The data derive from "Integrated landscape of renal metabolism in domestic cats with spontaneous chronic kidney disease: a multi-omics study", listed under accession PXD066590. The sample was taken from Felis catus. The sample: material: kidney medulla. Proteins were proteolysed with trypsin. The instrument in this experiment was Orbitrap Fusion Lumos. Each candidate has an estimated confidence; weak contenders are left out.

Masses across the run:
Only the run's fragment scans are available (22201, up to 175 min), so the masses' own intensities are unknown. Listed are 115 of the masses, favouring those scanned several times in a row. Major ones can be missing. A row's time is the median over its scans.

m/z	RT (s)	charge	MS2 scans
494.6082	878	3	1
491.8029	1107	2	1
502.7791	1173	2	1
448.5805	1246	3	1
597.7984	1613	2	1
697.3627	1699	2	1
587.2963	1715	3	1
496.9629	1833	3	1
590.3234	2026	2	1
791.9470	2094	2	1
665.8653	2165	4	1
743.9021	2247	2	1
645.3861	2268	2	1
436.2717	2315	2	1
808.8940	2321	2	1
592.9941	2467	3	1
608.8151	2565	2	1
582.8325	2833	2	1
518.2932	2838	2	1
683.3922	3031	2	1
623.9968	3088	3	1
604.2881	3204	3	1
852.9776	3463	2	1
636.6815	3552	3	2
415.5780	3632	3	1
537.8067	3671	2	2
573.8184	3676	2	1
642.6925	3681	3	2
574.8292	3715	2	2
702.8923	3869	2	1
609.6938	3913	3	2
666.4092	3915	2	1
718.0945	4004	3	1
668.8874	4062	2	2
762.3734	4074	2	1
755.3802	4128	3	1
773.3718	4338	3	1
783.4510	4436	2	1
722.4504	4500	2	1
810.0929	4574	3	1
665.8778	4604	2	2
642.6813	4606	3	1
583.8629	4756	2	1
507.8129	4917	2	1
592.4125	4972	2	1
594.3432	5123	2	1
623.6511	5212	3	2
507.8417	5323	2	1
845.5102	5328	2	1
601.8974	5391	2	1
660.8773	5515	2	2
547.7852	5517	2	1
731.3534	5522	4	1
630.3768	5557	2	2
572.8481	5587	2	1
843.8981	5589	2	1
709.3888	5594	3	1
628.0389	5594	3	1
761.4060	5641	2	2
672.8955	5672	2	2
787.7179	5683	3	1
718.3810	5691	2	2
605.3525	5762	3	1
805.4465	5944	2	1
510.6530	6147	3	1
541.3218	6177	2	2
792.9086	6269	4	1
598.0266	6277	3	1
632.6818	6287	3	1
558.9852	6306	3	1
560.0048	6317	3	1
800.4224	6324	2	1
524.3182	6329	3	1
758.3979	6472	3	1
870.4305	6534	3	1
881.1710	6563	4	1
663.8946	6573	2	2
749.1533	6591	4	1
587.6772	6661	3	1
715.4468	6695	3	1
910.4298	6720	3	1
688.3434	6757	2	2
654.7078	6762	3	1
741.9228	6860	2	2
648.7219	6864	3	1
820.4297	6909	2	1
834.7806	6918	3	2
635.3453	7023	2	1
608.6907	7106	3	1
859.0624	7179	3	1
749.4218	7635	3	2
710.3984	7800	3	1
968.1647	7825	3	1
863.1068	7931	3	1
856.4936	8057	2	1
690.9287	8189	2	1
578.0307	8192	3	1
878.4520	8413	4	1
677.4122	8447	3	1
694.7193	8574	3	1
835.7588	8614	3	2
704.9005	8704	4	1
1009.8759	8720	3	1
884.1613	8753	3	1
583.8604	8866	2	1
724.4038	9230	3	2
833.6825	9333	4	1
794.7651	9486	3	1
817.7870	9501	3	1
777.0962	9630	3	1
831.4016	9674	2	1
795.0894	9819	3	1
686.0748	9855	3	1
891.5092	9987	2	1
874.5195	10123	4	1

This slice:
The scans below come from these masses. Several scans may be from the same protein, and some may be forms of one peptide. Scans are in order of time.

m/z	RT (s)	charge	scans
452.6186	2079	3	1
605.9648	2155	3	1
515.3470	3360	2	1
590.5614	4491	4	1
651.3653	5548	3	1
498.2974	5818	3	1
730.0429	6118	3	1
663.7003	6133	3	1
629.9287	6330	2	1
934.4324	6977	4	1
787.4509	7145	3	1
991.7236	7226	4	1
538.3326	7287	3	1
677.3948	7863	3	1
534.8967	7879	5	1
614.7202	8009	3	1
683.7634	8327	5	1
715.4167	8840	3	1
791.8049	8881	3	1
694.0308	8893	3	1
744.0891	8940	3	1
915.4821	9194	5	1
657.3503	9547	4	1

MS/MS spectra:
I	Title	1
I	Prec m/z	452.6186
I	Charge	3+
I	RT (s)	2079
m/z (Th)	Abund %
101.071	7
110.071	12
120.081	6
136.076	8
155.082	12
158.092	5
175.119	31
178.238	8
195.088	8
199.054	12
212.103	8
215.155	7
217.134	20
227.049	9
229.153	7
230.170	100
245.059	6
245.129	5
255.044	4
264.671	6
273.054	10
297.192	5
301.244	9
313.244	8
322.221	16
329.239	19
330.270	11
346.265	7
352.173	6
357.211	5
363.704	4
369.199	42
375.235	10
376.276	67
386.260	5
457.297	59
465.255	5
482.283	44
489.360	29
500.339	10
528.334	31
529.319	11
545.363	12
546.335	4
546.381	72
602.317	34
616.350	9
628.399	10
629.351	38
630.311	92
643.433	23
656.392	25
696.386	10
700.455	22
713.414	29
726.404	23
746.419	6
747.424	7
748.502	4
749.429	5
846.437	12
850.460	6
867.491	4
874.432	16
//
Labelled peaks:
| m/z | ion |
|---|---|
| 376.276 | y1 +K[TMT6plex] |
| 489.360 | y2 +L |
| 546.381 | y3 +G |
| 643.433 | y4 +P |
| 322.221 | y4²⁺ |
| 700.455 | y5 +G |
| 329.239 | b1 +[TMT6plex]-V |
| 457.297 | b2 +Q |
| 528.334 | b3 +A |
| 656.392 | b4 +Q |
| 713.414 | b5 +G |
| 867.491 | b7 +PG |
| 696.386 | b5-NH3 |
| 850.460 | b7-NH3 |
| 301.244 | a1 |
| 500.339 | a3 |
| 628.399 | a4 |
| 212.103 | int. GPG |
| 101.071 | Imm-Q |
| 230.170 | intact tag |
Top hit: [TMT6plex]-VQAQGPGLK[TMT6plex] (very high)

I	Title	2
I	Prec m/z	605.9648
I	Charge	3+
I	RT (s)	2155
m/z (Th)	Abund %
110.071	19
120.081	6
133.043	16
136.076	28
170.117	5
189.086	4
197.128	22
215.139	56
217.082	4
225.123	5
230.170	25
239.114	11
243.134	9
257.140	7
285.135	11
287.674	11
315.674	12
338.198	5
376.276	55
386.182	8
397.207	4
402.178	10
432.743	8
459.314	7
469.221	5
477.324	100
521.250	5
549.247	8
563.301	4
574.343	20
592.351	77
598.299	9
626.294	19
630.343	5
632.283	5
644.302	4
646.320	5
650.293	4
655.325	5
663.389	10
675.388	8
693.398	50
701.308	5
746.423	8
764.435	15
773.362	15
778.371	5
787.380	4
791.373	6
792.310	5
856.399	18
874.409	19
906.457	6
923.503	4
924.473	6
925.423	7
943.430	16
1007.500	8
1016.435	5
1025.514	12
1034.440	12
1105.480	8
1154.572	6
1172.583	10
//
Labelled peaks:
| m/z | ion |
|---|---|
| 376.276 | y1 +K[TMT6plex] |
| 477.324 | y2 +T |
| 592.351 | y3 +D |
| 693.398 | y4 +T |
| 764.435 | y5 +A |
| 924.473 | y6 +C[Carbamidomethyl] |
| 1025.514 | y7 +T |
| 1172.583 | y8 +F |
| 655.325 | y9²⁺ +H |
| 787.380 | y11²⁺ +YT |
| 243.134 | b2 +EI |
| 644.302 | b5 +YTH |
| 791.373 | b6 +F |
| 459.314 | y2-H2O |
| 574.343 | y3-H2O |
| 287.674 | y3-H2O²⁺ |
| 675.388 | y4-H2O |
| 338.198 | y4-H2O²⁺ |
| 746.423 | y5-H2O |
| 906.457 | y6-H2O |
| 1007.500 | y7-H2O |
| 1154.572 | y8-H2O |
| 646.320 | y9-H2O²⁺ |
| 778.371 | y11-H2O²⁺ |
| 225.123 | b2-H2O |
| 626.294 | b5-H2O |
| 773.362 | b6-H2O |
| 874.409 | b7-H2O |
| 1034.440 | b8-H2O |
| 1105.480 | b9-H2O |
| 215.139 | a2 |
| 189.086 | int. TD-CO |
| 217.082 | int. TD |
| 239.114 | int. TH |
| 257.140 | int. HF-CO |
| 285.135 | int. HF |
| 386.182 | int. THF |
| 402.178 | int. YTH |
| 549.247 | int. YTHF |
| 110.071 | Imm-H |
| 120.081 | Imm-F |
| 133.043 | Imm-C(cam) |
| 136.076 | Imm-Y |
| 230.170 | intact tag |
Top hit: EIYTHFTC[Carbamidomethyl]ATDTK[TMT6plex] (very high)

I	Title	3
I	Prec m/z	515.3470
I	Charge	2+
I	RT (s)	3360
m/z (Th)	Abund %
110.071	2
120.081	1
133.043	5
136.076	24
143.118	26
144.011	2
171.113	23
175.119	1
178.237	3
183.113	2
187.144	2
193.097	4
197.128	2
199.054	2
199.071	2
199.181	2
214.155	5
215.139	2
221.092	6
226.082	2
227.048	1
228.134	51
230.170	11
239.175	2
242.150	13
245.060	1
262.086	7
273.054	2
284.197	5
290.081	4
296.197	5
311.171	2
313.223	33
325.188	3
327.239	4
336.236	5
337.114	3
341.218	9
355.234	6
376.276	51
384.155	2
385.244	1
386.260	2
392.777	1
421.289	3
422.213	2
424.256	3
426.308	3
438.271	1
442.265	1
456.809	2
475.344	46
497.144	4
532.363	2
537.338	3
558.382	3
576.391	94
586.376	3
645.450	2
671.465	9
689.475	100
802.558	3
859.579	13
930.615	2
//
Labelled peaks:
| m/z | ion |
|---|---|
| 376.276 | y1 +K[TMT6plex] |
| 475.344 | y2 +V |
| 576.391 | y3 +T |
| 689.475 | y4 +L |
| 802.558 | y5 +I |
| 859.579 | y6 +G |
| 930.615 | y7 +A |
| 171.113 | b2 +VA |
| 228.134 | b3 +G |
| 341.218 | b4 +I |
| 558.382 | y3-H2O |
| 671.465 | y4-H2O |
| 336.236 | y4-H2O²⁺ |
| 392.777 | y5-H2O²⁺ |
| 421.289 | y6-H2O²⁺ |
| 456.809 | y7-H2O²⁺ |
| 537.338 | b6-H2O |
| 143.118 | a2 |
| 313.223 | a4 |
| 187.144 | int. LT-CO |
| 197.128 | int. LT-H2O |
| 215.139 | int. LT |
| 242.150 | int. AGI |
| 284.197 | int. GIL |
| 355.234 | int. AGIL |
| 385.244 | int. GILT |
| 230.170 | intact tag |
Top hit: VAGILTVK[TMT6plex] (very high)

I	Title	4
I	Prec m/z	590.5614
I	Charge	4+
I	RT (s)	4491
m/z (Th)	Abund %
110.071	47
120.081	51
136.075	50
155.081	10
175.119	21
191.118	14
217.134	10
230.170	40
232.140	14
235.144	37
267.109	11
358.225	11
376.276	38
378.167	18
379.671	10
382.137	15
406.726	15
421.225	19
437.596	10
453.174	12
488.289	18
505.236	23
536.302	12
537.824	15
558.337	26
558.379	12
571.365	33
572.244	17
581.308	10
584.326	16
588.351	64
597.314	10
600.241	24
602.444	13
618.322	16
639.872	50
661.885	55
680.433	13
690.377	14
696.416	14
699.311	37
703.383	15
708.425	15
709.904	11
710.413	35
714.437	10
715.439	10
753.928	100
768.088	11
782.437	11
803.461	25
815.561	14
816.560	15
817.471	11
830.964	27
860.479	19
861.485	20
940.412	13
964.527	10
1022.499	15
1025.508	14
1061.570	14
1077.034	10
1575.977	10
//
Labelled peaks:
| m/z | ion |
|---|---|
| 175.119 | y1 +R |
| 232.140 | y2 +G |
| 505.236 | y5 +SGE |
| 618.322 | y6 +I |
| 488.289 | y7²⁺ +K[TMT6plex] |
| 537.824 | y8²⁺ +V |
| 588.351 | y9²⁺ +T |
| 661.885 | y10²⁺ +F |
| 710.413 | y11²⁺ +P |
| 753.928 | y12²⁺ +S |
| 782.437 | y13²⁺ +G |
| 830.964 | y14²⁺ +P |
| 600.241 | b5 |
| 699.311 | b6 +V |
| 940.412 | b9 +PGS |
| 581.308 | b14³⁺ |
| 191.118 | a2 |
| 572.244 | a5 |
| 155.081 | int. PG |
| 267.109 | int. EH |
| 382.137 | int. DEH |
| 453.174 | int. ADEH |
| 558.379 | int. TVK[TMT6plex] |
| 110.071 | Imm-H |
| 120.081 | Imm-F |
| 230.170 | intact tag |
Top hit: FADEHVPGSPFTVK[TMT6plex]ISGEGR (very high)

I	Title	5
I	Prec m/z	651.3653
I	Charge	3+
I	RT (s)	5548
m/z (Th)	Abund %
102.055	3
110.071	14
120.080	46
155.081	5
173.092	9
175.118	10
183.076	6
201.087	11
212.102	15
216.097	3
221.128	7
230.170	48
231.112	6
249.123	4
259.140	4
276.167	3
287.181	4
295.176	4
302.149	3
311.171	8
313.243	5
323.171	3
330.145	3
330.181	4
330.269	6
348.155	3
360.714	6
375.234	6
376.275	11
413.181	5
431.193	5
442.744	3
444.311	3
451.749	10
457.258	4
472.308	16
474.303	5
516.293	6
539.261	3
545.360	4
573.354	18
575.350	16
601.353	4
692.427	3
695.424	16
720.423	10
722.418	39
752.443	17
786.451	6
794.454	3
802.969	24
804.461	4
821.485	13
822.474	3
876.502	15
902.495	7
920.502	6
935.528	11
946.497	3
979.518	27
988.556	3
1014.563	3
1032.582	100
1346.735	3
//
Labelled peaks:
| m/z | ion |
|---|---|
| 175.118 | y1 +R |
| 276.167 | y2 +T |
| 375.234 | y3 +V |
| 474.303 | y4 +V |
| 575.350 | y5 +T |
| 722.418 | y6 +F |
| 821.485 | y7 +V |
| 935.528 | y8 +N |
| 1032.582 | y9 +P |
| 695.424 | y10²⁺ +K[TMT6plex] |
| 752.443 | y11²⁺ +N |
| 802.969 | y12²⁺ +T |
| 876.502 | y13²⁺ +F |
| 201.087 | b2 +EA |
| 348.155 | b3 +F |
| 920.502 | b6 +TNK[TMT6plex] |
| 259.140 | y2-NH3 |
| 804.461 | y7-NH3 |
| 1014.563 | y9-H2O |
| 794.454 | y12-NH3²⁺ |
| 183.076 | b2-H2O |
| 330.145 | b3-H2O |
| 431.193 | b4-H2O |
| 902.495 | b6-H2O |
| 451.749 | b6-H2O²⁺ |
| 102.055 | a1 |
| 173.092 | a2 |
| 212.102 | int. PN |
| 216.097 | int. TN |
| 221.128 | int. FT-CO |
| 231.112 | int. FT-H2O |
| 249.123 | int. FT |
| 311.171 | int. PNV |
| 444.311 | int. NK[TMT6plex]-CO |
| 472.308 | int. NK[TMT6plex] |
| 573.354 | int. TNK[TMT6plex] |
| 720.423 | int. FTNK[TMT6plex] |
| 120.080 | Imm-F |
| 230.170 | intact tag |
Top hit: EAFTNK[TMT6plex]PNVFTVVTR (very high)

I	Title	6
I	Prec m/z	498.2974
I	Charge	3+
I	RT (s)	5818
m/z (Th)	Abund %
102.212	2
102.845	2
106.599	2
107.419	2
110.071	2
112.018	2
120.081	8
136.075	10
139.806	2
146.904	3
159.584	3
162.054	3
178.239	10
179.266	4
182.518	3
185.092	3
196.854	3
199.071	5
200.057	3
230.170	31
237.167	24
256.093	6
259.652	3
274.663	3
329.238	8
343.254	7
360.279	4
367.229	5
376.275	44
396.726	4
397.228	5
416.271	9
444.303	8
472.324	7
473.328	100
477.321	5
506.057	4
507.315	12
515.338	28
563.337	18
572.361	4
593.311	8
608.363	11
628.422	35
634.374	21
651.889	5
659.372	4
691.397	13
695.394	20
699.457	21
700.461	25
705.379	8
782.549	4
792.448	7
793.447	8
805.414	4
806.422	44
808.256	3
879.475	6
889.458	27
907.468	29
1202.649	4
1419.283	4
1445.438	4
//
Labelled peaks:
| m/z | ion |
|---|---|
| 376.275 | y1 +K[TMT6plex] |
| 473.328 | y2 +P |
| 237.167 | y2²⁺ |
| 329.238 | b1 +[TMT6plex]-V |
| 416.271 | b2 +S |
| 563.337 | b3 +F |
| 634.374 | b4 +A |
| 691.397 | b5 +G |
| 806.422 | b6 +D |
| 907.468 | b7 +T |
| 889.458 | b7-H2O |
| 879.475 | a7 |
| 120.081 | Imm-F |
| 230.170 | intact tag |
Top hit: [TMT6plex]-VSFAGDTIPK[TMT6plex] (very high)

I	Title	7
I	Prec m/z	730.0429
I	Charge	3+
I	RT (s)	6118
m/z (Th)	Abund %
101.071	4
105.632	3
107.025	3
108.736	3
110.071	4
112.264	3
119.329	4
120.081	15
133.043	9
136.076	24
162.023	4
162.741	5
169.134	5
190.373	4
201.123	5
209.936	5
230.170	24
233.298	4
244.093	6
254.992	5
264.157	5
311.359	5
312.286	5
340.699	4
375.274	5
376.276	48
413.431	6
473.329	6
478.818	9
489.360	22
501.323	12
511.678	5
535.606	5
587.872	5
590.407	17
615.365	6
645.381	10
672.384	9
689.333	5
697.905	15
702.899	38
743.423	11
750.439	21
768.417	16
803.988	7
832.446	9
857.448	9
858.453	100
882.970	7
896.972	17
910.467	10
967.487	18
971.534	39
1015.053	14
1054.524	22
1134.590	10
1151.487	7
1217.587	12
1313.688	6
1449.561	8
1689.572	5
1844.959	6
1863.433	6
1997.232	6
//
Labelled peaks:
| m/z | ion |
|---|---|
| 376.276 | y1 +K[TMT6plex] |
| 489.360 | y2 +L |
| 590.407 | y3 +T |
| 750.439 | y4 +C[Carbamidomethyl] |
| 910.467 | y5 +C[Carbamidomethyl] |
| 967.487 | y6 +G |
| 1054.524 | y7 +S |
| 1217.587 | y8 +Y |
| 501.323 | b3 +[TMT6plex]-ASL |
| 615.365 | b4 +N |
| 672.384 | b5 +G |
| 743.423 | b6 +A |
| 858.453 | b7 +D |
| 971.534 | b8 +I |
| 1134.590 | b9 +Y |
| 473.329 | a3 |
| 201.123 | int. SL |
| 244.093 | int. GAD |
| 133.043 | Imm-C(cam) |
| 136.076 | Imm-Y |
| 230.170 | intact tag |
Top hit: [TMT6plex]-ASLNGADIYSGC[Carbamidomethyl]C[Carbamidomethyl]TLK[TMT6plex] (very high)

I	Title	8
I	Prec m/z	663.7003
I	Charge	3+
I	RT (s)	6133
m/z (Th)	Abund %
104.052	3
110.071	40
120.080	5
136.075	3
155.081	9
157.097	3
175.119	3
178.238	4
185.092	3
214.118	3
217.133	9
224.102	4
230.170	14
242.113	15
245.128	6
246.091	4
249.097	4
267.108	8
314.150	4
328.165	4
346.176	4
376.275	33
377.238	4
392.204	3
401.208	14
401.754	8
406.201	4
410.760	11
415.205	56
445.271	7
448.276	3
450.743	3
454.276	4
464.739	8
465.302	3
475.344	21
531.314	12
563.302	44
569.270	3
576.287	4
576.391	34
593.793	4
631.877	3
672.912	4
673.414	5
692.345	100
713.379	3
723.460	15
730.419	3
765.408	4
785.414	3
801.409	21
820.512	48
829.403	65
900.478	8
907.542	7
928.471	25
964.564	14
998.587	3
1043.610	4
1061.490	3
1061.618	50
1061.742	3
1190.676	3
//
Labelled peaks:
| m/z | ion |
|---|---|
| 376.275 | y1 +K[TMT6plex] |
| 475.344 | y2 +V |
| 576.391 | y3 +T |
| 723.460 | y4 +F |
| 820.512 | y5 +P |
| 410.760 | y5²⁺ |
| 907.542 | y6 +S |
| 454.276 | y6²⁺ |
| 964.564 | y7 +G |
| 1061.618 | y8 +P |
| 531.314 | y8²⁺ |
| 377.238 | b1 +[TMT6plex]-F |
| 448.276 | b2 +A |
| 563.302 | b3 +D |
| 692.345 | b4 +E |
| 829.403 | b5 +H |
| 415.205 | b5²⁺ |
| 928.471 | b6 +V |
| 464.739 | b6²⁺ |
| 401.754 | y5-H2O²⁺ |
| 445.271 | y6-H2O²⁺ |
| 1043.610 | y8-H2O |
| 406.201 | b5-H2O²⁺ |
| 576.287 | b9-H2O²⁺ |
| 801.409 | a5 |
| 900.478 | a6 |
| 155.081 | int. PG |
| 157.097 | int. SP-CO |
| 185.092 | int. SP |
| 217.133 | int. PF-CO |
| 224.102 | int. PGS-H2O |
| 242.113 | int. PGS |
| 245.128 | int. PF |
| 249.097 | int. EH-H2O |
| 267.108 | int. EH |
| 328.165 | int. PFT-H2O |
| 346.176 | int. PFT |
| 110.071 | Imm-H |
| 120.080 | Imm-F |
| 230.170 | intact tag |
Top hit: [TMT6plex]-FADEHVPGSPFTVK[TMT6plex] (very high)

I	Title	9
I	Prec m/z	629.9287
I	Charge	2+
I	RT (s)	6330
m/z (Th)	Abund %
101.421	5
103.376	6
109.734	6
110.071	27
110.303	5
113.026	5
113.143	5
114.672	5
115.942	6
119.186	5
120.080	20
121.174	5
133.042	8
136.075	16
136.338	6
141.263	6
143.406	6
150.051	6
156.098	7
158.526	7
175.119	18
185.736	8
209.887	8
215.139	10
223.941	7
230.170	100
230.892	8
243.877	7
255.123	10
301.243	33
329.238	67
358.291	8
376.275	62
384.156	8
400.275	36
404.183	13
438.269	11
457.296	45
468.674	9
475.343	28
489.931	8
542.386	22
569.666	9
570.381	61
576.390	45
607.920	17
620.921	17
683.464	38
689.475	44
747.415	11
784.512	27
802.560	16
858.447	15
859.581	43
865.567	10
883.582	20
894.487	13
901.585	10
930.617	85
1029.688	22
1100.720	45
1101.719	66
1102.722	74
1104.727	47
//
Relative to scan 3, the neutral mass is about 229.16 Da heavier. The peaks in common include that scan's y1, y2, y3, y4, y5, y6 and y7. Moved by the same mass: that scan's b2 to 400.275, b3 to 457.296, b4 to 570.381.
Labelled peaks:
| m/z | ion |
|---|---|
| 376.275 | y1 +K[TMT6plex] |
| 475.343 | y2 +V |
| 576.390 | y3 +T |
| 689.475 | y4 +L |
| 802.560 | y5 +I |
| 859.581 | y6 +G |
| 930.617 | y7 +A |
| 329.238 | b1 +[TMT6plex]-V |
| 400.275 | b2 +A |
| 457.296 | b3 +G |
| 570.381 | b4 +I |
| 683.464 | b5 +L |
| 784.512 | b6 +T |
| 883.582 | b7 +V |
| 865.567 | b7-H2O |
| 301.243 | a1 |
| 542.386 | a4 |
| 620.921 | precursor-H2O²⁺ |
| 215.139 | int. LT |
| 230.170 | intact tag |
Top hit: [TMT6plex]-VAGILTVK[TMT6plex] (very high)

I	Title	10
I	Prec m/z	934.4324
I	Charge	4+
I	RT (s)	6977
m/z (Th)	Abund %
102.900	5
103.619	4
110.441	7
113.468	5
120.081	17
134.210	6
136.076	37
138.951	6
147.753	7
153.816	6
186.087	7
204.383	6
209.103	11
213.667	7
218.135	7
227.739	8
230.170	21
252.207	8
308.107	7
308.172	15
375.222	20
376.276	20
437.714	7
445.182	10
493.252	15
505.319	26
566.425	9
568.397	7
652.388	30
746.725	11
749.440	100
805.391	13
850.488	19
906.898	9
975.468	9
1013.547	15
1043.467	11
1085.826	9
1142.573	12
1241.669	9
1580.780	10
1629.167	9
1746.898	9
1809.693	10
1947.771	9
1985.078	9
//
Labelled peaks:
| m/z | ion |
|---|---|
| 376.276 | y1 +K[TMT6plex] |
| 505.319 | y2 +E |
| 652.388 | y3 +F |
| 749.440 | y4 +P |
| 375.222 | y4²⁺ |
| 850.488 | y5 +T |
| 1013.547 | y6 +Y |
| 1241.669 | y8 +VE |
| 209.103 | b2 +AH |
| 308.172 | b3 +V |
| 493.252 | b5 +AN |
| 805.391 | b9 |
| 437.714 | b10-H2O²⁺ |
| 975.468 | b11-H2O |
| 186.087 | int. AN |
| 308.107 | int. C[Carbamidomethyl]F |
| 120.081 | Imm-F |
| 136.076 | Imm-Y |
| 230.170 | intact tag |
Top hit: AHVANPSGASTEC[Carbamidomethyl]FVTDNADGTYQVEYTPFEK[TMT6plex] (high)

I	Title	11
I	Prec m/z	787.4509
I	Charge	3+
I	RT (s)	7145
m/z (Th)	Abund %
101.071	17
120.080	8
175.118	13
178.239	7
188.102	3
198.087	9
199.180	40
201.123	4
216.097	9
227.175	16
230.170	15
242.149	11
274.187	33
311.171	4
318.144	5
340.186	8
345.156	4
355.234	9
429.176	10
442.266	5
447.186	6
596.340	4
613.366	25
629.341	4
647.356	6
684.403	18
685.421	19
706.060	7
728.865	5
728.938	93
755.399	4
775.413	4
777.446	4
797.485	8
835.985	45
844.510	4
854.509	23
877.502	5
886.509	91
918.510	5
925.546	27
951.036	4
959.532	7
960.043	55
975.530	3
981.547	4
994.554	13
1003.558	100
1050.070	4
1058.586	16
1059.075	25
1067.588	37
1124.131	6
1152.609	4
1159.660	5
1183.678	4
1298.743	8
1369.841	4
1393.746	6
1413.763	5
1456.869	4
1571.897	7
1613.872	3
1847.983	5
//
Labelled peaks:
| m/z | ion |
|---|---|
| 175.118 | y1 +R |
| 274.187 | y2 +V |
| 613.366 | y5 +PLE |
| 684.403 | y6 +A |
| 797.485 | y7 +L |
| 854.509 | y8 +G |
| 925.546 | y9 +A |
| 1369.841 | y11 +SK[TMT6plex] |
| 685.421 | y11²⁺ |
| 1456.869 | y12 +S |
| 728.938 | y12²⁺ |
| 1571.897 | y13 +D |
| 835.985 | y14²⁺ +V |
| 886.509 | y15²⁺ +T |
| 960.043 | y16²⁺ +F |
| 1003.558 | y17²⁺ +S |
| 1067.588 | y18²⁺ +Q |
| 1124.131 | y19²⁺ +L |
| 227.175 | b2 +IL |
| 355.234 | b3 +Q |
| 442.266 | b4 +S |
| 596.340 | y5-NH3 |
| 777.446 | y13-H2O²⁺ |
| 877.502 | y15-H2O²⁺ |
| 951.036 | y16-H2O²⁺ |
| 994.554 | y17-H2O²⁺ |
| 1058.586 | y18-H2O²⁺ |
| 1059.075 | y18-NH3²⁺ |
| 199.180 | a2 |
| 188.102 | int. QS-CO |
| 198.087 | int. QS-H2O |
| 201.123 | int. TV |
| 216.097 | int. QS |
| 242.149 | int. LQ |
| 340.186 | int. PLE |
| 647.356 | int. DSSK[TMT6plex] |
| 101.071 | Imm-Q |
| 120.080 | Imm-F |
| 230.170 | intact tag |
Top hit: ILQSFTVDSSK[TMT6plex]AGLAPLEVR (very high)

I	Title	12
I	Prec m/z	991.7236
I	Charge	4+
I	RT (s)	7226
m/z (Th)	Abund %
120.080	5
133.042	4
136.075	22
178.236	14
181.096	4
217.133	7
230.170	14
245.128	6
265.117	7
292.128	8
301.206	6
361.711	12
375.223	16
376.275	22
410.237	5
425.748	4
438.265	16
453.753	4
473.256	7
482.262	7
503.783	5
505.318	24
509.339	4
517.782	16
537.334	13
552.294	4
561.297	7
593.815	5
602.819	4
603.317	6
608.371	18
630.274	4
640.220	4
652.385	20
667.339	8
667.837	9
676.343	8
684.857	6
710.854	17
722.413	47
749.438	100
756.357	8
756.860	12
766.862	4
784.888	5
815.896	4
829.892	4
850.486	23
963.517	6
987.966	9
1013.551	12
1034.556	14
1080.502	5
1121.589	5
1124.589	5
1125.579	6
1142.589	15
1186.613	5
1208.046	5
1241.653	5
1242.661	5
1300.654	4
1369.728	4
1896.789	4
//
Relative to scan 10, the neutral mass is about 229.16 Da heavier. The peaks in common include that scan's y1, y2, y3, y4, y4²⁺, y5, y6 and y8. Moved by the same mass: scan 10's b2 to 438.265, b3 to 537.334, b5 to 722.413, b9 to 1034.556.
Labelled peaks:
| m/z | ion |
|---|---|
| 376.275 | y1 +K[TMT6plex] |
| 505.318 | y2 +E |
| 652.385 | y3 +F |
| 749.438 | y4 +P |
| 375.223 | y4²⁺ |
| 850.486 | y5 +T |
| 425.748 | y5²⁺ |
| 1013.551 | y6 +Y |
| 1142.589 | y7 +E |
| 1241.653 | y8 +V |
| 1369.728 | y9 +Q |
| 301.206 | b1 +[TMT6plex]-A |
| 438.265 | b2 +H |
| 537.334 | b3 +V |
| 608.371 | b4 +A |
| 722.413 | b5 +N |
| 361.711 | b5²⁺ |
| 410.237 | b6²⁺ +P |
| 453.753 | b7²⁺ +S |
| 963.517 | b8 +G |
| 482.262 | b8²⁺ |
| 1034.556 | b9 +A |
| 517.782 | b9²⁺ |
| 1121.589 | b10 +S |
| 561.297 | b10²⁺ |
| 676.343 | b12²⁺ +TE |
| 756.357 | b13²⁺ +C[Carbamidomethyl] |
| 829.892 | b14²⁺ +F |
| 1124.589 | y7-H2O |
| 473.256 | b8-H2O²⁺ |
| 552.294 | b10-H2O²⁺ |
| 602.819 | b11-H2O²⁺ |
| 667.339 | b12-H2O²⁺ |
| 1208.046 | b22-NH3²⁺ |
| 509.339 | a3 |
| 217.133 | int. PF-CO |
| 245.128 | int. PF |
| 265.117 | int. TY |
| 292.128 | int. YQ |
| 120.080 | Imm-F |
| 133.042 | Imm-C(cam) |
| 136.075 | Imm-Y |
| 230.170 | intact tag |
| 667.837 | b12-H2O²⁺ iso1 |
| 756.860 | b13²⁺ iso1 |
| 1242.661 | y8 iso1 |
Top hit: [TMT6plex]-AHVANPSGASTEC[Carbamidomethyl]FVTDNADGTYQVEYTPFEK[TMT6plex] (very high)

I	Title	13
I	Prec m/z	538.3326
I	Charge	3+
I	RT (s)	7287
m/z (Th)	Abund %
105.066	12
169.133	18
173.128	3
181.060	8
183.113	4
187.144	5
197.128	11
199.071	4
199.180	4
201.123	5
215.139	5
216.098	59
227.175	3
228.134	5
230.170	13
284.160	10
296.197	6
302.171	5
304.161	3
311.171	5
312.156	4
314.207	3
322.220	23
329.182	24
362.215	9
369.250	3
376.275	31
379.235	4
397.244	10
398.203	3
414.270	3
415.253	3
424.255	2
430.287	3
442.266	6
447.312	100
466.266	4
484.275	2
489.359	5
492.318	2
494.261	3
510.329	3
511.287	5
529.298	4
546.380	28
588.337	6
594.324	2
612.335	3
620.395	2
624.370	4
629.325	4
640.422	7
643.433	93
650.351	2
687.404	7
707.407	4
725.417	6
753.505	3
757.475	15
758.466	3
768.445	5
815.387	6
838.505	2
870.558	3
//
Labelled peaks:
| m/z | ion |
|---|---|
| 376.275 | y1 +K[TMT6plex] |
| 447.312 | y2 +A |
| 546.380 | y3 +V |
| 643.433 | y4 +P |
| 322.220 | y4²⁺ |
| 757.475 | y5 +N |
| 870.558 | y6 +L |
| 216.098 | b2 +SQ |
| 329.182 | b3 +I |
| 442.266 | b4 +I |
| 529.298 | b5 +S |
| 430.287 | y2-NH3 |
| 199.071 | b2-NH3 |
| 311.171 | b3-H2O |
| 312.156 | b3-NH3 |
| 424.255 | b4-H2O |
| 511.287 | b5-H2O |
| 624.370 | b6-H2O |
| 725.417 | b7-H2O |
| 838.505 | b8-H2O |
| 414.270 | a4 |
| 169.133 | int. PV-CO |
| 173.128 | int. IS-CO |
| 183.113 | int. IS-H2O |
| 187.144 | int. LT-CO |
| 197.128 | int. PV |
| 199.180 | int. II-CO |
| 201.123 | int. IS |
| 215.139 | int. LT |
| 227.175 | int. II |
| 228.134 | int. LN |
| 284.160 | int. SLT-H2O |
| 296.197 | int. IIS-H2O |
| 302.171 | int. SLT |
| 314.207 | int. IIS |
| 415.253 | int. ISLT |
| 230.170 | intact tag |
Top hit: SQIISLTLNPVAK[TMT6plex] (very high)

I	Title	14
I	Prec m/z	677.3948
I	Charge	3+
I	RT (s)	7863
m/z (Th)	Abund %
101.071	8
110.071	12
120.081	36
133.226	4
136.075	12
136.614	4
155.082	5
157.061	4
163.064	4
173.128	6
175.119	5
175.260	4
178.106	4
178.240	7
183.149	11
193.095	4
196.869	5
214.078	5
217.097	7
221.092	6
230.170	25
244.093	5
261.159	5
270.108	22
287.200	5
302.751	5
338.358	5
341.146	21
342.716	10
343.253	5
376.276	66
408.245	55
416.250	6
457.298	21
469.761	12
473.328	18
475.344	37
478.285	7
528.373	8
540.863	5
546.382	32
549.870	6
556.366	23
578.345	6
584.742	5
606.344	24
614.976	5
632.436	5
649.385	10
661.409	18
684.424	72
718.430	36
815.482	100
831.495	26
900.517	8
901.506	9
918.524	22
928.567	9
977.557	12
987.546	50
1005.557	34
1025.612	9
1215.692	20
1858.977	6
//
Labelled peaks:
| m/z | ion |
|---|---|
| 376.276 | y1 +K[TMT6plex] |
| 475.344 | y2 +V |
| 546.382 | y3 +A |
| 661.409 | y4 +D |
| 718.430 | y5 +G |
| 815.482 | y6 +P |
| 408.245 | y6²⁺ |
| 928.567 | y7 +L |
| 1025.612 | y8 +P |
| 343.253 | b1 +[TMT6plex]-L |
| 457.298 | b2 +N |
| 556.366 | b3 +V |
| 684.424 | b4 +Q |
| 831.495 | b5 +F |
| 918.524 | b6 +S |
| 1005.557 | b7 +S |
| 1215.692 | b9 +PL |
| 900.517 | b6-H2O |
| 901.506 | b6-NH3 |
| 987.546 | b7-H2O |
| 528.373 | a3 |
| 977.557 | a7 |
| 155.082 | int. PG |
| 244.093 | int. GDA |
| 270.108 | int. PGD |
| 341.146 | int. PGDA |
| 101.071 | Imm-Q |
| 120.081 | Imm-F |
| 230.170 | intact tag |
Top hit: [TMT6plex]-LNVQFSSPLPGDAVK[TMT6plex] (very high)

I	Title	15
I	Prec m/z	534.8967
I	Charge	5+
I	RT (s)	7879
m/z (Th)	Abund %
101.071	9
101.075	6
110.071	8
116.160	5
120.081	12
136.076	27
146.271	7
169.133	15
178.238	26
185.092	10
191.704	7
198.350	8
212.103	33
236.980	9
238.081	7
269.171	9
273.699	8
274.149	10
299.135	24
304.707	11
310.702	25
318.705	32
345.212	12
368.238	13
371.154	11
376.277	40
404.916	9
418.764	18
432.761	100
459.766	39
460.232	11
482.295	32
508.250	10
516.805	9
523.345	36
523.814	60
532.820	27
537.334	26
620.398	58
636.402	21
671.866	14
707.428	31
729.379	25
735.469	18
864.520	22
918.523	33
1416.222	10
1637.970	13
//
Labelled peaks:
| m/z | ion |
|---|---|
| 376.277 | y1 +K[TMT6plex] |
| 523.345 | y2 +F |
| 620.398 | y3 +P |
| 310.702 | y3²⁺ |
| 707.428 | y4 +S |
| 918.523 | y6 +PN |
| 459.766 | y6²⁺ |
| 537.334 | b3 +[TMT6plex]-GLH |
| 269.171 | b3²⁺ |
| 636.402 | b4 +V |
| 318.705 | b4²⁺ |
| 735.469 | b5 +V |
| 368.238 | b5²⁺ |
| 864.520 | b6 +E |
| 432.761 | b6²⁺ |
| 482.295 | b7²⁺ +V |
| 532.820 | b8²⁺ +T |
| 671.866 | b10²⁺ +YD |
| 729.379 | b11²⁺ +D |
| 345.212 | y4-H2O²⁺ |
| 523.814 | b8-H2O²⁺ |
| 185.092 | int. SP |
| 212.103 | int. PN |
| 299.135 | int. PNS |
| 110.071 | Imm-H |
| 120.081 | Imm-F |
| 136.076 | Imm-Y |
Top hit: [TMT6plex]-GLHVVEVTYDDVPVPNSPFK[TMT6plex] (very high)

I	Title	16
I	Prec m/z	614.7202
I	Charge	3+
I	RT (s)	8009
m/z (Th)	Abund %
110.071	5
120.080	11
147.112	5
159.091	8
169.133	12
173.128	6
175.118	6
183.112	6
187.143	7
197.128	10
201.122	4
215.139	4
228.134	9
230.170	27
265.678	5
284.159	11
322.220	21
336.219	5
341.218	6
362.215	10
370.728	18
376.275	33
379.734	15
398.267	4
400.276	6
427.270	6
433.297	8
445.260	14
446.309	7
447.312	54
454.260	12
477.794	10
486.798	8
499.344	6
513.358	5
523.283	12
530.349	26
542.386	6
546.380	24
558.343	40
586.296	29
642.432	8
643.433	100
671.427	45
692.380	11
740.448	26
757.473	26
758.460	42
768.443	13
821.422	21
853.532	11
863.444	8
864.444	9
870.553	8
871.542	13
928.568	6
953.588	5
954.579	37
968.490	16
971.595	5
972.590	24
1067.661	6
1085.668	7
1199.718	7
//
Compared with scan 13, this peptide measures about 229.16 Da heavier. Recurring here: that scan's y1, y2, y3, y4, y4²⁺, y5 and y6. Shifted by that mass: that scan's b2 to 445.260, b3 to 558.343, b4 to 671.427, b5 to 758.460.
Labelled peaks:
| m/z | ion |
|---|---|
| 376.275 | y1 +K[TMT6plex] |
| 447.312 | y2 +A |
| 546.380 | y3 +V |
| 643.433 | y4 +P |
| 322.220 | y4²⁺ |
| 757.473 | y5 +N |
| 870.553 | y6 +L |
| 445.260 | b2 +[TMT6plex]-SQ |
| 558.343 | b3 +I |
| 671.427 | b4 +I |
| 758.460 | b5 +S |
| 871.542 | b6 +L |
| 972.590 | b7 +T |
| 1085.668 | b8 +L |
| 1199.718 | b9 +N |
| 370.728 | y5-NH3²⁺ |
| 427.270 | y6-NH3²⁺ |
| 953.588 | y7-H2O |
| 477.794 | y7-NH3²⁺ |
| 740.448 | b5-H2O |
| 853.532 | b6-H2O |
| 954.579 | b7-H2O |
| 1067.661 | b8-H2O |
| 530.349 | a3 |
| 169.133 | int. PV-CO |
| 173.128 | int. IS-CO |
| 183.112 | int. IS-H2O |
| 187.143 | int. LT-CO |
| 197.128 | int. PV |
| 201.122 | int. IS |
| 215.139 | int. LT |
| 228.134 | int. LN |
| 230.170 | intact tag |
Top hit: [TMT6plex]-SQIISLTLNPVAK[TMT6plex] (very high)

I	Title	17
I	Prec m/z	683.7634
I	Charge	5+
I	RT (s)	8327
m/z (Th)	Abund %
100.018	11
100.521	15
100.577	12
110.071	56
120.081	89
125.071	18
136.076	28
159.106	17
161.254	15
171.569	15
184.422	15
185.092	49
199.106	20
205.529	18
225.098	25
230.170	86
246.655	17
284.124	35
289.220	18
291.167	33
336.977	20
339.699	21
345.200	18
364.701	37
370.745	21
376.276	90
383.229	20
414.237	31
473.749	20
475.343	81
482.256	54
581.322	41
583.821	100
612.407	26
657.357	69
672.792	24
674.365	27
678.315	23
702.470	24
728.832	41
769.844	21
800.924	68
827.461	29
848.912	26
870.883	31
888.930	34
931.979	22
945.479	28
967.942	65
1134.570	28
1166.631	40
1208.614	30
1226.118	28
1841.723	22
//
Labelled peaks:
| m/z | ion |
|---|---|
| 376.276 | y1 +K[TMT6plex] |
| 475.343 | y2 +V |
| 612.407 | y3 +H |
| 1166.631 | y8 |
| 583.821 | y8²⁺ |
| 657.357 | y9²⁺ +F |
| 345.200 | b1 +[TMT6plex]-D |
| 482.256 | b2 +H |
| 581.322 | b3 +V |
| 291.167 | b3²⁺ |
| 364.701 | b4²⁺ +F |
| 827.461 | b5 +V |
| 414.237 | b5²⁺ |
| 888.930 | b14²⁺ |
| 945.479 | b15²⁺ +I |
| 110.071 | Imm-H |
| 120.081 | Imm-F |
| 136.076 | Imm-Y |
| 230.170 | intact tag |
Top hit: [TMT6plex]-DHVFVYFTDHGATGILVFPNDDLHVK[TMT6plex] (high)

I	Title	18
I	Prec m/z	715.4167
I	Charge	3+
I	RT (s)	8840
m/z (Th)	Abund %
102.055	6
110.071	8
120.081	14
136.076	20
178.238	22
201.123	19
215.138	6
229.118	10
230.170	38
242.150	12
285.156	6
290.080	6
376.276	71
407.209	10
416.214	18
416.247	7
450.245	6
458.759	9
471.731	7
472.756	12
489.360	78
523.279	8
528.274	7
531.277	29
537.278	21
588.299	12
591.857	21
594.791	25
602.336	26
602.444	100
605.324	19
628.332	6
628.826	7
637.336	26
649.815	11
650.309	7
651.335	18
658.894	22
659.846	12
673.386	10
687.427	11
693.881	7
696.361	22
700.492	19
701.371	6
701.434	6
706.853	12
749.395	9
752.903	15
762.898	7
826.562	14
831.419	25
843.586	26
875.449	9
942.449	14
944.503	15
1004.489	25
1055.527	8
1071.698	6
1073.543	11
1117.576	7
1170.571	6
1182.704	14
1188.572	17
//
Labelled peaks:
| m/z | ion |
|---|---|
| 376.276 | y1 +K[TMT6plex] |
| 489.360 | y2 +I |
| 602.444 | y3 +L |
| 843.586 | y5 +QI |
| 1071.698 | y7 +DL |
| 831.419 | b5 |
| 416.214 | b5²⁺ |
| 944.503 | b6 +L |
| 472.756 | b6²⁺ |
| 1073.543 | b7 +E |
| 537.278 | b7²⁺ |
| 1188.572 | b8 +D |
| 594.791 | b8²⁺ |
| 651.335 | b9²⁺ +L |
| 826.562 | y5-NH3 |
| 407.209 | b5-H2O²⁺ |
| 1055.527 | b7-H2O |
| 528.274 | b7-H2O²⁺ |
| 1170.571 | b8-H2O |
| 706.853 | b10-NH3²⁺ |
| 762.898 | b11-H2O²⁺ |
| 201.123 | int. DL-CO |
| 229.118 | int. DL |
| 242.150 | int. LQ |
| 102.055 | Imm-E |
| 230.170 | intact tag |
Top hit: WDGK[TMT6plex]DLEDLQILIK[TMT6plex] (very high)

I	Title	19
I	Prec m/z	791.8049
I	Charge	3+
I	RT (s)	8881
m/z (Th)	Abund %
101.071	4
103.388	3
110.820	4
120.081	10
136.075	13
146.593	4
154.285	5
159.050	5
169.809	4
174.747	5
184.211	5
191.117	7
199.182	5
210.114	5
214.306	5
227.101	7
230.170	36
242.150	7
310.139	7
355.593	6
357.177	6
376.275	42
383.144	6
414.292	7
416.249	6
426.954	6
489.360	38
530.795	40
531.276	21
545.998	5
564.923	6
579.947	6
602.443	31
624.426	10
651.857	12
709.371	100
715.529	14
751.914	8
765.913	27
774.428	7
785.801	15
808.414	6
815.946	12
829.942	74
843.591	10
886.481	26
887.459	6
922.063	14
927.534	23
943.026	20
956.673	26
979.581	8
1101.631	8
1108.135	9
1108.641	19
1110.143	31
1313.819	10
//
Against scan 18, this peptide measures about 229.16 Da heavier. The peaks in common include scan 18's y1, y2, y3 and y5. Moved by the same mass, divided by the ion's charge: scan 18's b5²⁺ to 530.795, b7²⁺ to 651.857, b8²⁺ to 709.371, b9²⁺ to 765.913.
Labelled peaks:
| m/z | ion |
|---|---|
| 376.275 | y1 +K[TMT6plex] |
| 489.360 | y2 +I |
| 602.443 | y3 +L |
| 715.529 | y4 +I |
| 843.591 | y5 +Q |
| 956.673 | y6 +L |
| 1313.819 | y9 +LED |
| 922.063 | y12²⁺ +GK[TMT6plex]D |
| 979.581 | y13²⁺ +D |
| 416.249 | b1 +[TMT6plex]-W |
| 531.276 | b2 +D |
| 530.795 | b5²⁺ +GK[TMT6plex]D |
| 651.857 | b7²⁺ +LE |
| 709.371 | b8²⁺ +D |
| 765.913 | b9²⁺ +L |
| 829.942 | b10²⁺ +Q |
| 886.481 | b11²⁺ +I |
| 943.026 | b12²⁺ +L |
| 785.801 | precursor-H2O³⁺ |
| 242.150 | int. LQ |
| 357.177 | int. DLQ |
| 101.071 | Imm-Q |
| 230.170 | intact tag |
Top hit: [TMT6plex]-WDGK[TMT6plex]DLEDLQILIK[TMT6plex] (very high)

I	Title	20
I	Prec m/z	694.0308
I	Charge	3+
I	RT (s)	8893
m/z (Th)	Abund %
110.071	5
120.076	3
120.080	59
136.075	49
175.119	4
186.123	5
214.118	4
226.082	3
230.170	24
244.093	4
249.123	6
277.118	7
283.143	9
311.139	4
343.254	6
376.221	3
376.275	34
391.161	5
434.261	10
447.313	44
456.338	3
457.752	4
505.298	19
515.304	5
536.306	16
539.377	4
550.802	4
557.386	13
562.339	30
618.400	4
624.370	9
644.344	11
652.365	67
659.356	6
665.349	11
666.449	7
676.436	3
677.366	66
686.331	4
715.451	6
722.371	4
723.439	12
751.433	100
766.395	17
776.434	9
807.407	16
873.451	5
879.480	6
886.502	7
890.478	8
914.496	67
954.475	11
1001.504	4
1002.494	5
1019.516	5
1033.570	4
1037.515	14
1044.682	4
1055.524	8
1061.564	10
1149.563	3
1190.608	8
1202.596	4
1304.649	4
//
Labelled peaks:
| m/z | ion |
|---|---|
| 376.275 | y1 +K[TMT6plex] |
| 447.313 | y2 +A |
| 562.339 | y3 +D |
| 677.366 | y4 +D |
| 776.434 | y5 +V |
| 890.478 | y6 +N |
| 1019.516 | y7 +E |
| 434.261 | b2 +[TMT6plex]-GF |
| 505.298 | b3 +A |
| 652.365 | b4 +F |
| 751.433 | b5 +V |
| 914.496 | b6 +Y |
| 1061.564 | b7 +F |
| 1190.608 | b8 +E |
| 1304.649 | b9 +N |
| 659.356 | y4-H2O |
| 873.451 | y6-NH3 |
| 1001.504 | y7-H2O |
| 1002.494 | y7-NH3 |
| 1149.563 | y8-NH3 |
| 624.370 | a4 |
| 723.439 | a5 |
| 886.502 | a6 |
| 1033.570 | a7 |
| 186.123 | int. NV-CO |
| 214.118 | int. NV |
| 226.082 | int. EN-H2O |
| 244.093 | int. EN |
| 249.123 | int. FE-CO |
| 277.118 | int. FE |
| 283.143 | int. YF-CO |
| 311.139 | int. YF |
| 391.161 | int. FEN |
| 120.080 | Imm-F |
| 136.075 | Imm-Y |
| 230.170 | intact tag |
Top hit: [TMT6plex]-GFAFVYFENVDDAK[TMT6plex] (very high)

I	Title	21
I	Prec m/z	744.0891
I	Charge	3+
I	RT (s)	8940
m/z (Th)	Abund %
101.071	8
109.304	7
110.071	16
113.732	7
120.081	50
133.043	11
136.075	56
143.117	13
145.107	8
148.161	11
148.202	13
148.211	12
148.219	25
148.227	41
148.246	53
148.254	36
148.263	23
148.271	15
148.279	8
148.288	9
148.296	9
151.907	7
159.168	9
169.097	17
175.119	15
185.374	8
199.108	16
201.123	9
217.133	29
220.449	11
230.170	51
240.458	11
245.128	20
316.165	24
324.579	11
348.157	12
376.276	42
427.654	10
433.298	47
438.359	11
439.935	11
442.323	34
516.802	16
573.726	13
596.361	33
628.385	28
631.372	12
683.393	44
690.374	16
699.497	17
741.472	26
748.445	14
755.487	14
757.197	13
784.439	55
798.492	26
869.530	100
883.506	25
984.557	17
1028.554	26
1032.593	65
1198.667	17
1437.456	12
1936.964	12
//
Labelled peaks:
| m/z | ion |
|---|---|
| 376.276 | y1 +K[TMT6plex] |
| 433.298 | y2 +G |
| 596.361 | y3 +Y |
| 683.393 | y4 +S |
| 784.439 | y5 +T |
| 883.506 | y6 +V |
| 1198.667 | y9 +PFA |
| 442.323 | b2 +[TMT6plex]-VL |
| 628.385 | b4 +EG |
| 741.472 | b5 +L |
| 869.530 | b6 +Q |
| 1032.593 | b7 +Y |
| 201.123 | int. VT |
| 217.133 | int. PF-CO |
| 245.128 | int. PF |
| 316.165 | int. PFA |
| 101.071 | Imm-Q |
| 120.081 | Imm-F |
| 136.075 | Imm-Y |
| 230.170 | intact tag |
Top hit: [TMT6plex]-VLEGLQYPFAVTSYGK[TMT6plex] (very high)

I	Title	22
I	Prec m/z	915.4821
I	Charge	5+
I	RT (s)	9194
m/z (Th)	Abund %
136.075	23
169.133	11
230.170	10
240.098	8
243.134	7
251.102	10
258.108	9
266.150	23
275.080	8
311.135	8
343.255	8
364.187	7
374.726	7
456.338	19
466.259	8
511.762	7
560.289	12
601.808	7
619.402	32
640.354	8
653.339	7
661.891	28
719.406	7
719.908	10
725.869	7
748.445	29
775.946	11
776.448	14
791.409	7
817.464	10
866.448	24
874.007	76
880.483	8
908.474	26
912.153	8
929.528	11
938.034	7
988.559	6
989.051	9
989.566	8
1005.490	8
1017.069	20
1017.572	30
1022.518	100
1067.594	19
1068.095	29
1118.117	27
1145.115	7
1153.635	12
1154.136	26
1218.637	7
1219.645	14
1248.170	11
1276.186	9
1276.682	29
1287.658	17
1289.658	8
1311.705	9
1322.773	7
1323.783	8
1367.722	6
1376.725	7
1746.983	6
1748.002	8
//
Labelled peaks:
| m/z | ion |
|---|---|
| 640.354 | y5 |
| 866.448 | y7 +PE |
| 1322.773 | y9 +VK[TMT6plex] |
| 661.891 | y9²⁺ |
| 719.406 | y10²⁺ +D |
| 775.946 | y11²⁺ +L |
| 874.007 | y13²⁺ +PV |
| 938.034 | y14²⁺ +Q |
| 988.559 | y15²⁺ +T |
| 1017.069 | y16²⁺ +G |
| 1067.594 | y17²⁺ +T |
| 1118.117 | y18²⁺ +T |
| 1153.635 | y19²⁺ +A |
| 1276.186 | y22²⁺ +GGM |
| 1311.705 | y23²⁺ +A |
| 343.255 | b1 +[TMT6plex]-L |
| 456.338 | b2 +L |
| 619.402 | b3 +Y |
| 748.445 | b4 +E |
| 908.474 | b5 +C[Carbamidomethyl] |
| 1022.518 | b6 +N |
| 1218.637 | b8 +PV |
| 929.528 | y14-NH3²⁺ |
| 1145.115 | y19-NH3²⁺ |
| 1005.490 | b6-NH3 |
| 1287.658 | b9-H2O |
| 880.483 | a5 |
| 240.098 | int. EQ-H2O |
| 243.134 | int. IE |
| 251.102 | int. SY |
| 258.108 | int. EQ |
| 275.080 | int. C[Carbamidomethyl]N |
| 364.187 | int. SYI |
| 136.075 | Imm-Y |
| 230.170 | intact tag |
| 719.908 | y10²⁺ iso1 |
| 776.448 | y11²⁺ iso1 |
| 1017.572 | y16²⁺ iso1 |
| 1068.095 | y17²⁺ iso1 |
| 1154.136 | y19²⁺ iso1 |
| 1323.783 | y9 iso1 |
Top hit: [TMT6plex]-LLYEC[Carbamidomethyl]NPVSYIIEQAGGMATTGTQPVLDVK[TMT6plex]PESIHQR (very high)

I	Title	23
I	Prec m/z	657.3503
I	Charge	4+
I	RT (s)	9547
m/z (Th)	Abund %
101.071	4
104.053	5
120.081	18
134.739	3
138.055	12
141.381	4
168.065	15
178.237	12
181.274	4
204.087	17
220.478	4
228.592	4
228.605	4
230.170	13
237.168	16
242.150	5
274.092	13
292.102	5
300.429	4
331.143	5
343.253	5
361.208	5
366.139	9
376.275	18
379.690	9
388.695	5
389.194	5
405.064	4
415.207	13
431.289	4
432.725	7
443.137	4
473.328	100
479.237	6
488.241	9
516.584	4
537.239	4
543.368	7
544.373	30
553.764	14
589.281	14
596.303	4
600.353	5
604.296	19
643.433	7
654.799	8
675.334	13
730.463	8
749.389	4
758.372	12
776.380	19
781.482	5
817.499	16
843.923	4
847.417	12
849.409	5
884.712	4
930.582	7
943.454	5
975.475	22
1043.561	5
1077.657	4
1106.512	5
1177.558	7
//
Labelled peaks:
| m/z | ion |
|---|---|
| 376.275 | y1 +K[TMT6plex] |
| 473.328 | y2 +P |
| 237.168 | y2²⁺ |
| 643.433 | y4 +GL |
| 730.463 | y5 +S |
| 817.499 | y6 +S |
| 930.582 | y7 +I |
| 1077.657 | y8 +F |
| 361.208 | b1 +[TMT6plex]-M |
| 604.296 | b3 +QD |
| 675.334 | b4 +A |
| 776.380 | b5 +T |
| 847.417 | b6 +A |
| 975.475 | b7 +Q |
| 1106.512 | b8 +M |
| 1177.558 | b9 +A |
| 758.372 | b5-H2O |
| 242.150 | int. LQ |
| 331.143 | int. AQM |
| 101.071 | Imm-Q |
| 104.053 | Imm-M |
| 120.081 | Imm-F |
| 230.170 | intact tag |
Top hit: [TMT6plex]-MQDATAQMAMLQFISSGLPK[TMT6plex] (very high)

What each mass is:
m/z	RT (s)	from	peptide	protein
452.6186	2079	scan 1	[TMT6plex]-VQAQGPGLK[TMT6plex]	FLNB
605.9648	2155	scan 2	EIYTHFTC[Carbamidomethyl]ATDTK[TMT6plex]	GNAI2
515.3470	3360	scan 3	VAGILTVK[TMT6plex]	ACO2
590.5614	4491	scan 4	FADEHVPGSPFTVK[TMT6plex]ISGEGR	FLNB
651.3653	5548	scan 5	EAFTNK[TMT6plex]PNVFTVVTR	FLNB
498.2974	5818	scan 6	[TMT6plex]-VSFAGDTIPK[TMT6plex]	FLNB
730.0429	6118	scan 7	[TMT6plex]-ASLNGADIYSGC[Carbamidomethyl]C[Carbamidomethyl]TLK[TMT6plex]	HNRNPL
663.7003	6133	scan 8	[TMT6plex]-FADEHVPGSPFTVK[TMT6plex]	FLNB
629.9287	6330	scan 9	[TMT6plex]-VAGILTVK[TMT6plex]	ACO2
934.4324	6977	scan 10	AHVANPSGASTEC[Carbamidomethyl]FVTDNADGTYQVEYTPFEK[TMT6plex]	FLNB
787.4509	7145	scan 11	ILQSFTVDSSK[TMT6plex]AGLAPLEVR	FLNB
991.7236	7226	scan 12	[TMT6plex]-AHVANPSGASTEC[Carbamidomethyl]FVTDNADGTYQVEYTPFEK[TMT6plex]	FLNB
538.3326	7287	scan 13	SQIISLTLNPVAK[TMT6plex]	PIGR
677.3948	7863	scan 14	[TMT6plex]-LNVQFSSPLPGDAVK[TMT6plex]	FLNB
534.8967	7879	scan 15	[TMT6plex]-GLHVVEVTYDDVPVPNSPFK[TMT6plex]	FLNB
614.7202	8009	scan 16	[TMT6plex]-SQIISLTLNPVAK[TMT6plex]	PIGR
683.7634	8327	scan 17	[TMT6plex]-DHVFVYFTDHGATGILVFPNDDLHVK[TMT6plex]	LGMN
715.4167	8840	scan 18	WDGK[TMT6plex]DLEDLQILIK[TMT6plex]	ACO2
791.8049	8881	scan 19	[TMT6plex]-WDGK[TMT6plex]DLEDLQILIK[TMT6plex]	ACO2
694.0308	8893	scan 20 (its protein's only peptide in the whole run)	[TMT6plex]-GFAFVYFENVDDAK[TMT6plex]	TRA2B (rests on one peptide)
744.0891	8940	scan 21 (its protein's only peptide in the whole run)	[TMT6plex]-VLEGLQYPFAVTSYGK[TMT6plex]	NID1 (rests on one peptide)
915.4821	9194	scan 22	[TMT6plex]-LLYEC[Carbamidomethyl]NPVSYIIEQAGGMATTGTQPVLDVK[TMT6plex]PESIHQR	FBP2
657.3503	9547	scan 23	[TMT6plex]-MQDATAQMAMLQFISSGLPK[TMT6plex]	ACO2

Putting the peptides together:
- Scans 1, 4, 5, 6, 8, 10, 11, 12, 14 and 15: 9 peptides of Calponin-homology (CH) domain-containing protein (FLNB, A0ABI7YC43). These scans cover residues 430-439, 880-894, 1268-1319, 1331-1354, 1439-1458 and 2106-2125 of its 2633 residues.
- Scans 3, 9, 18, 19 and 23: 3 peptides of Aconitate hydratase, mitochondrial (ACO2, A0ABI8ADN6). These scans cover residues 105-124, 258-265 and 581-594 of its 788 residues.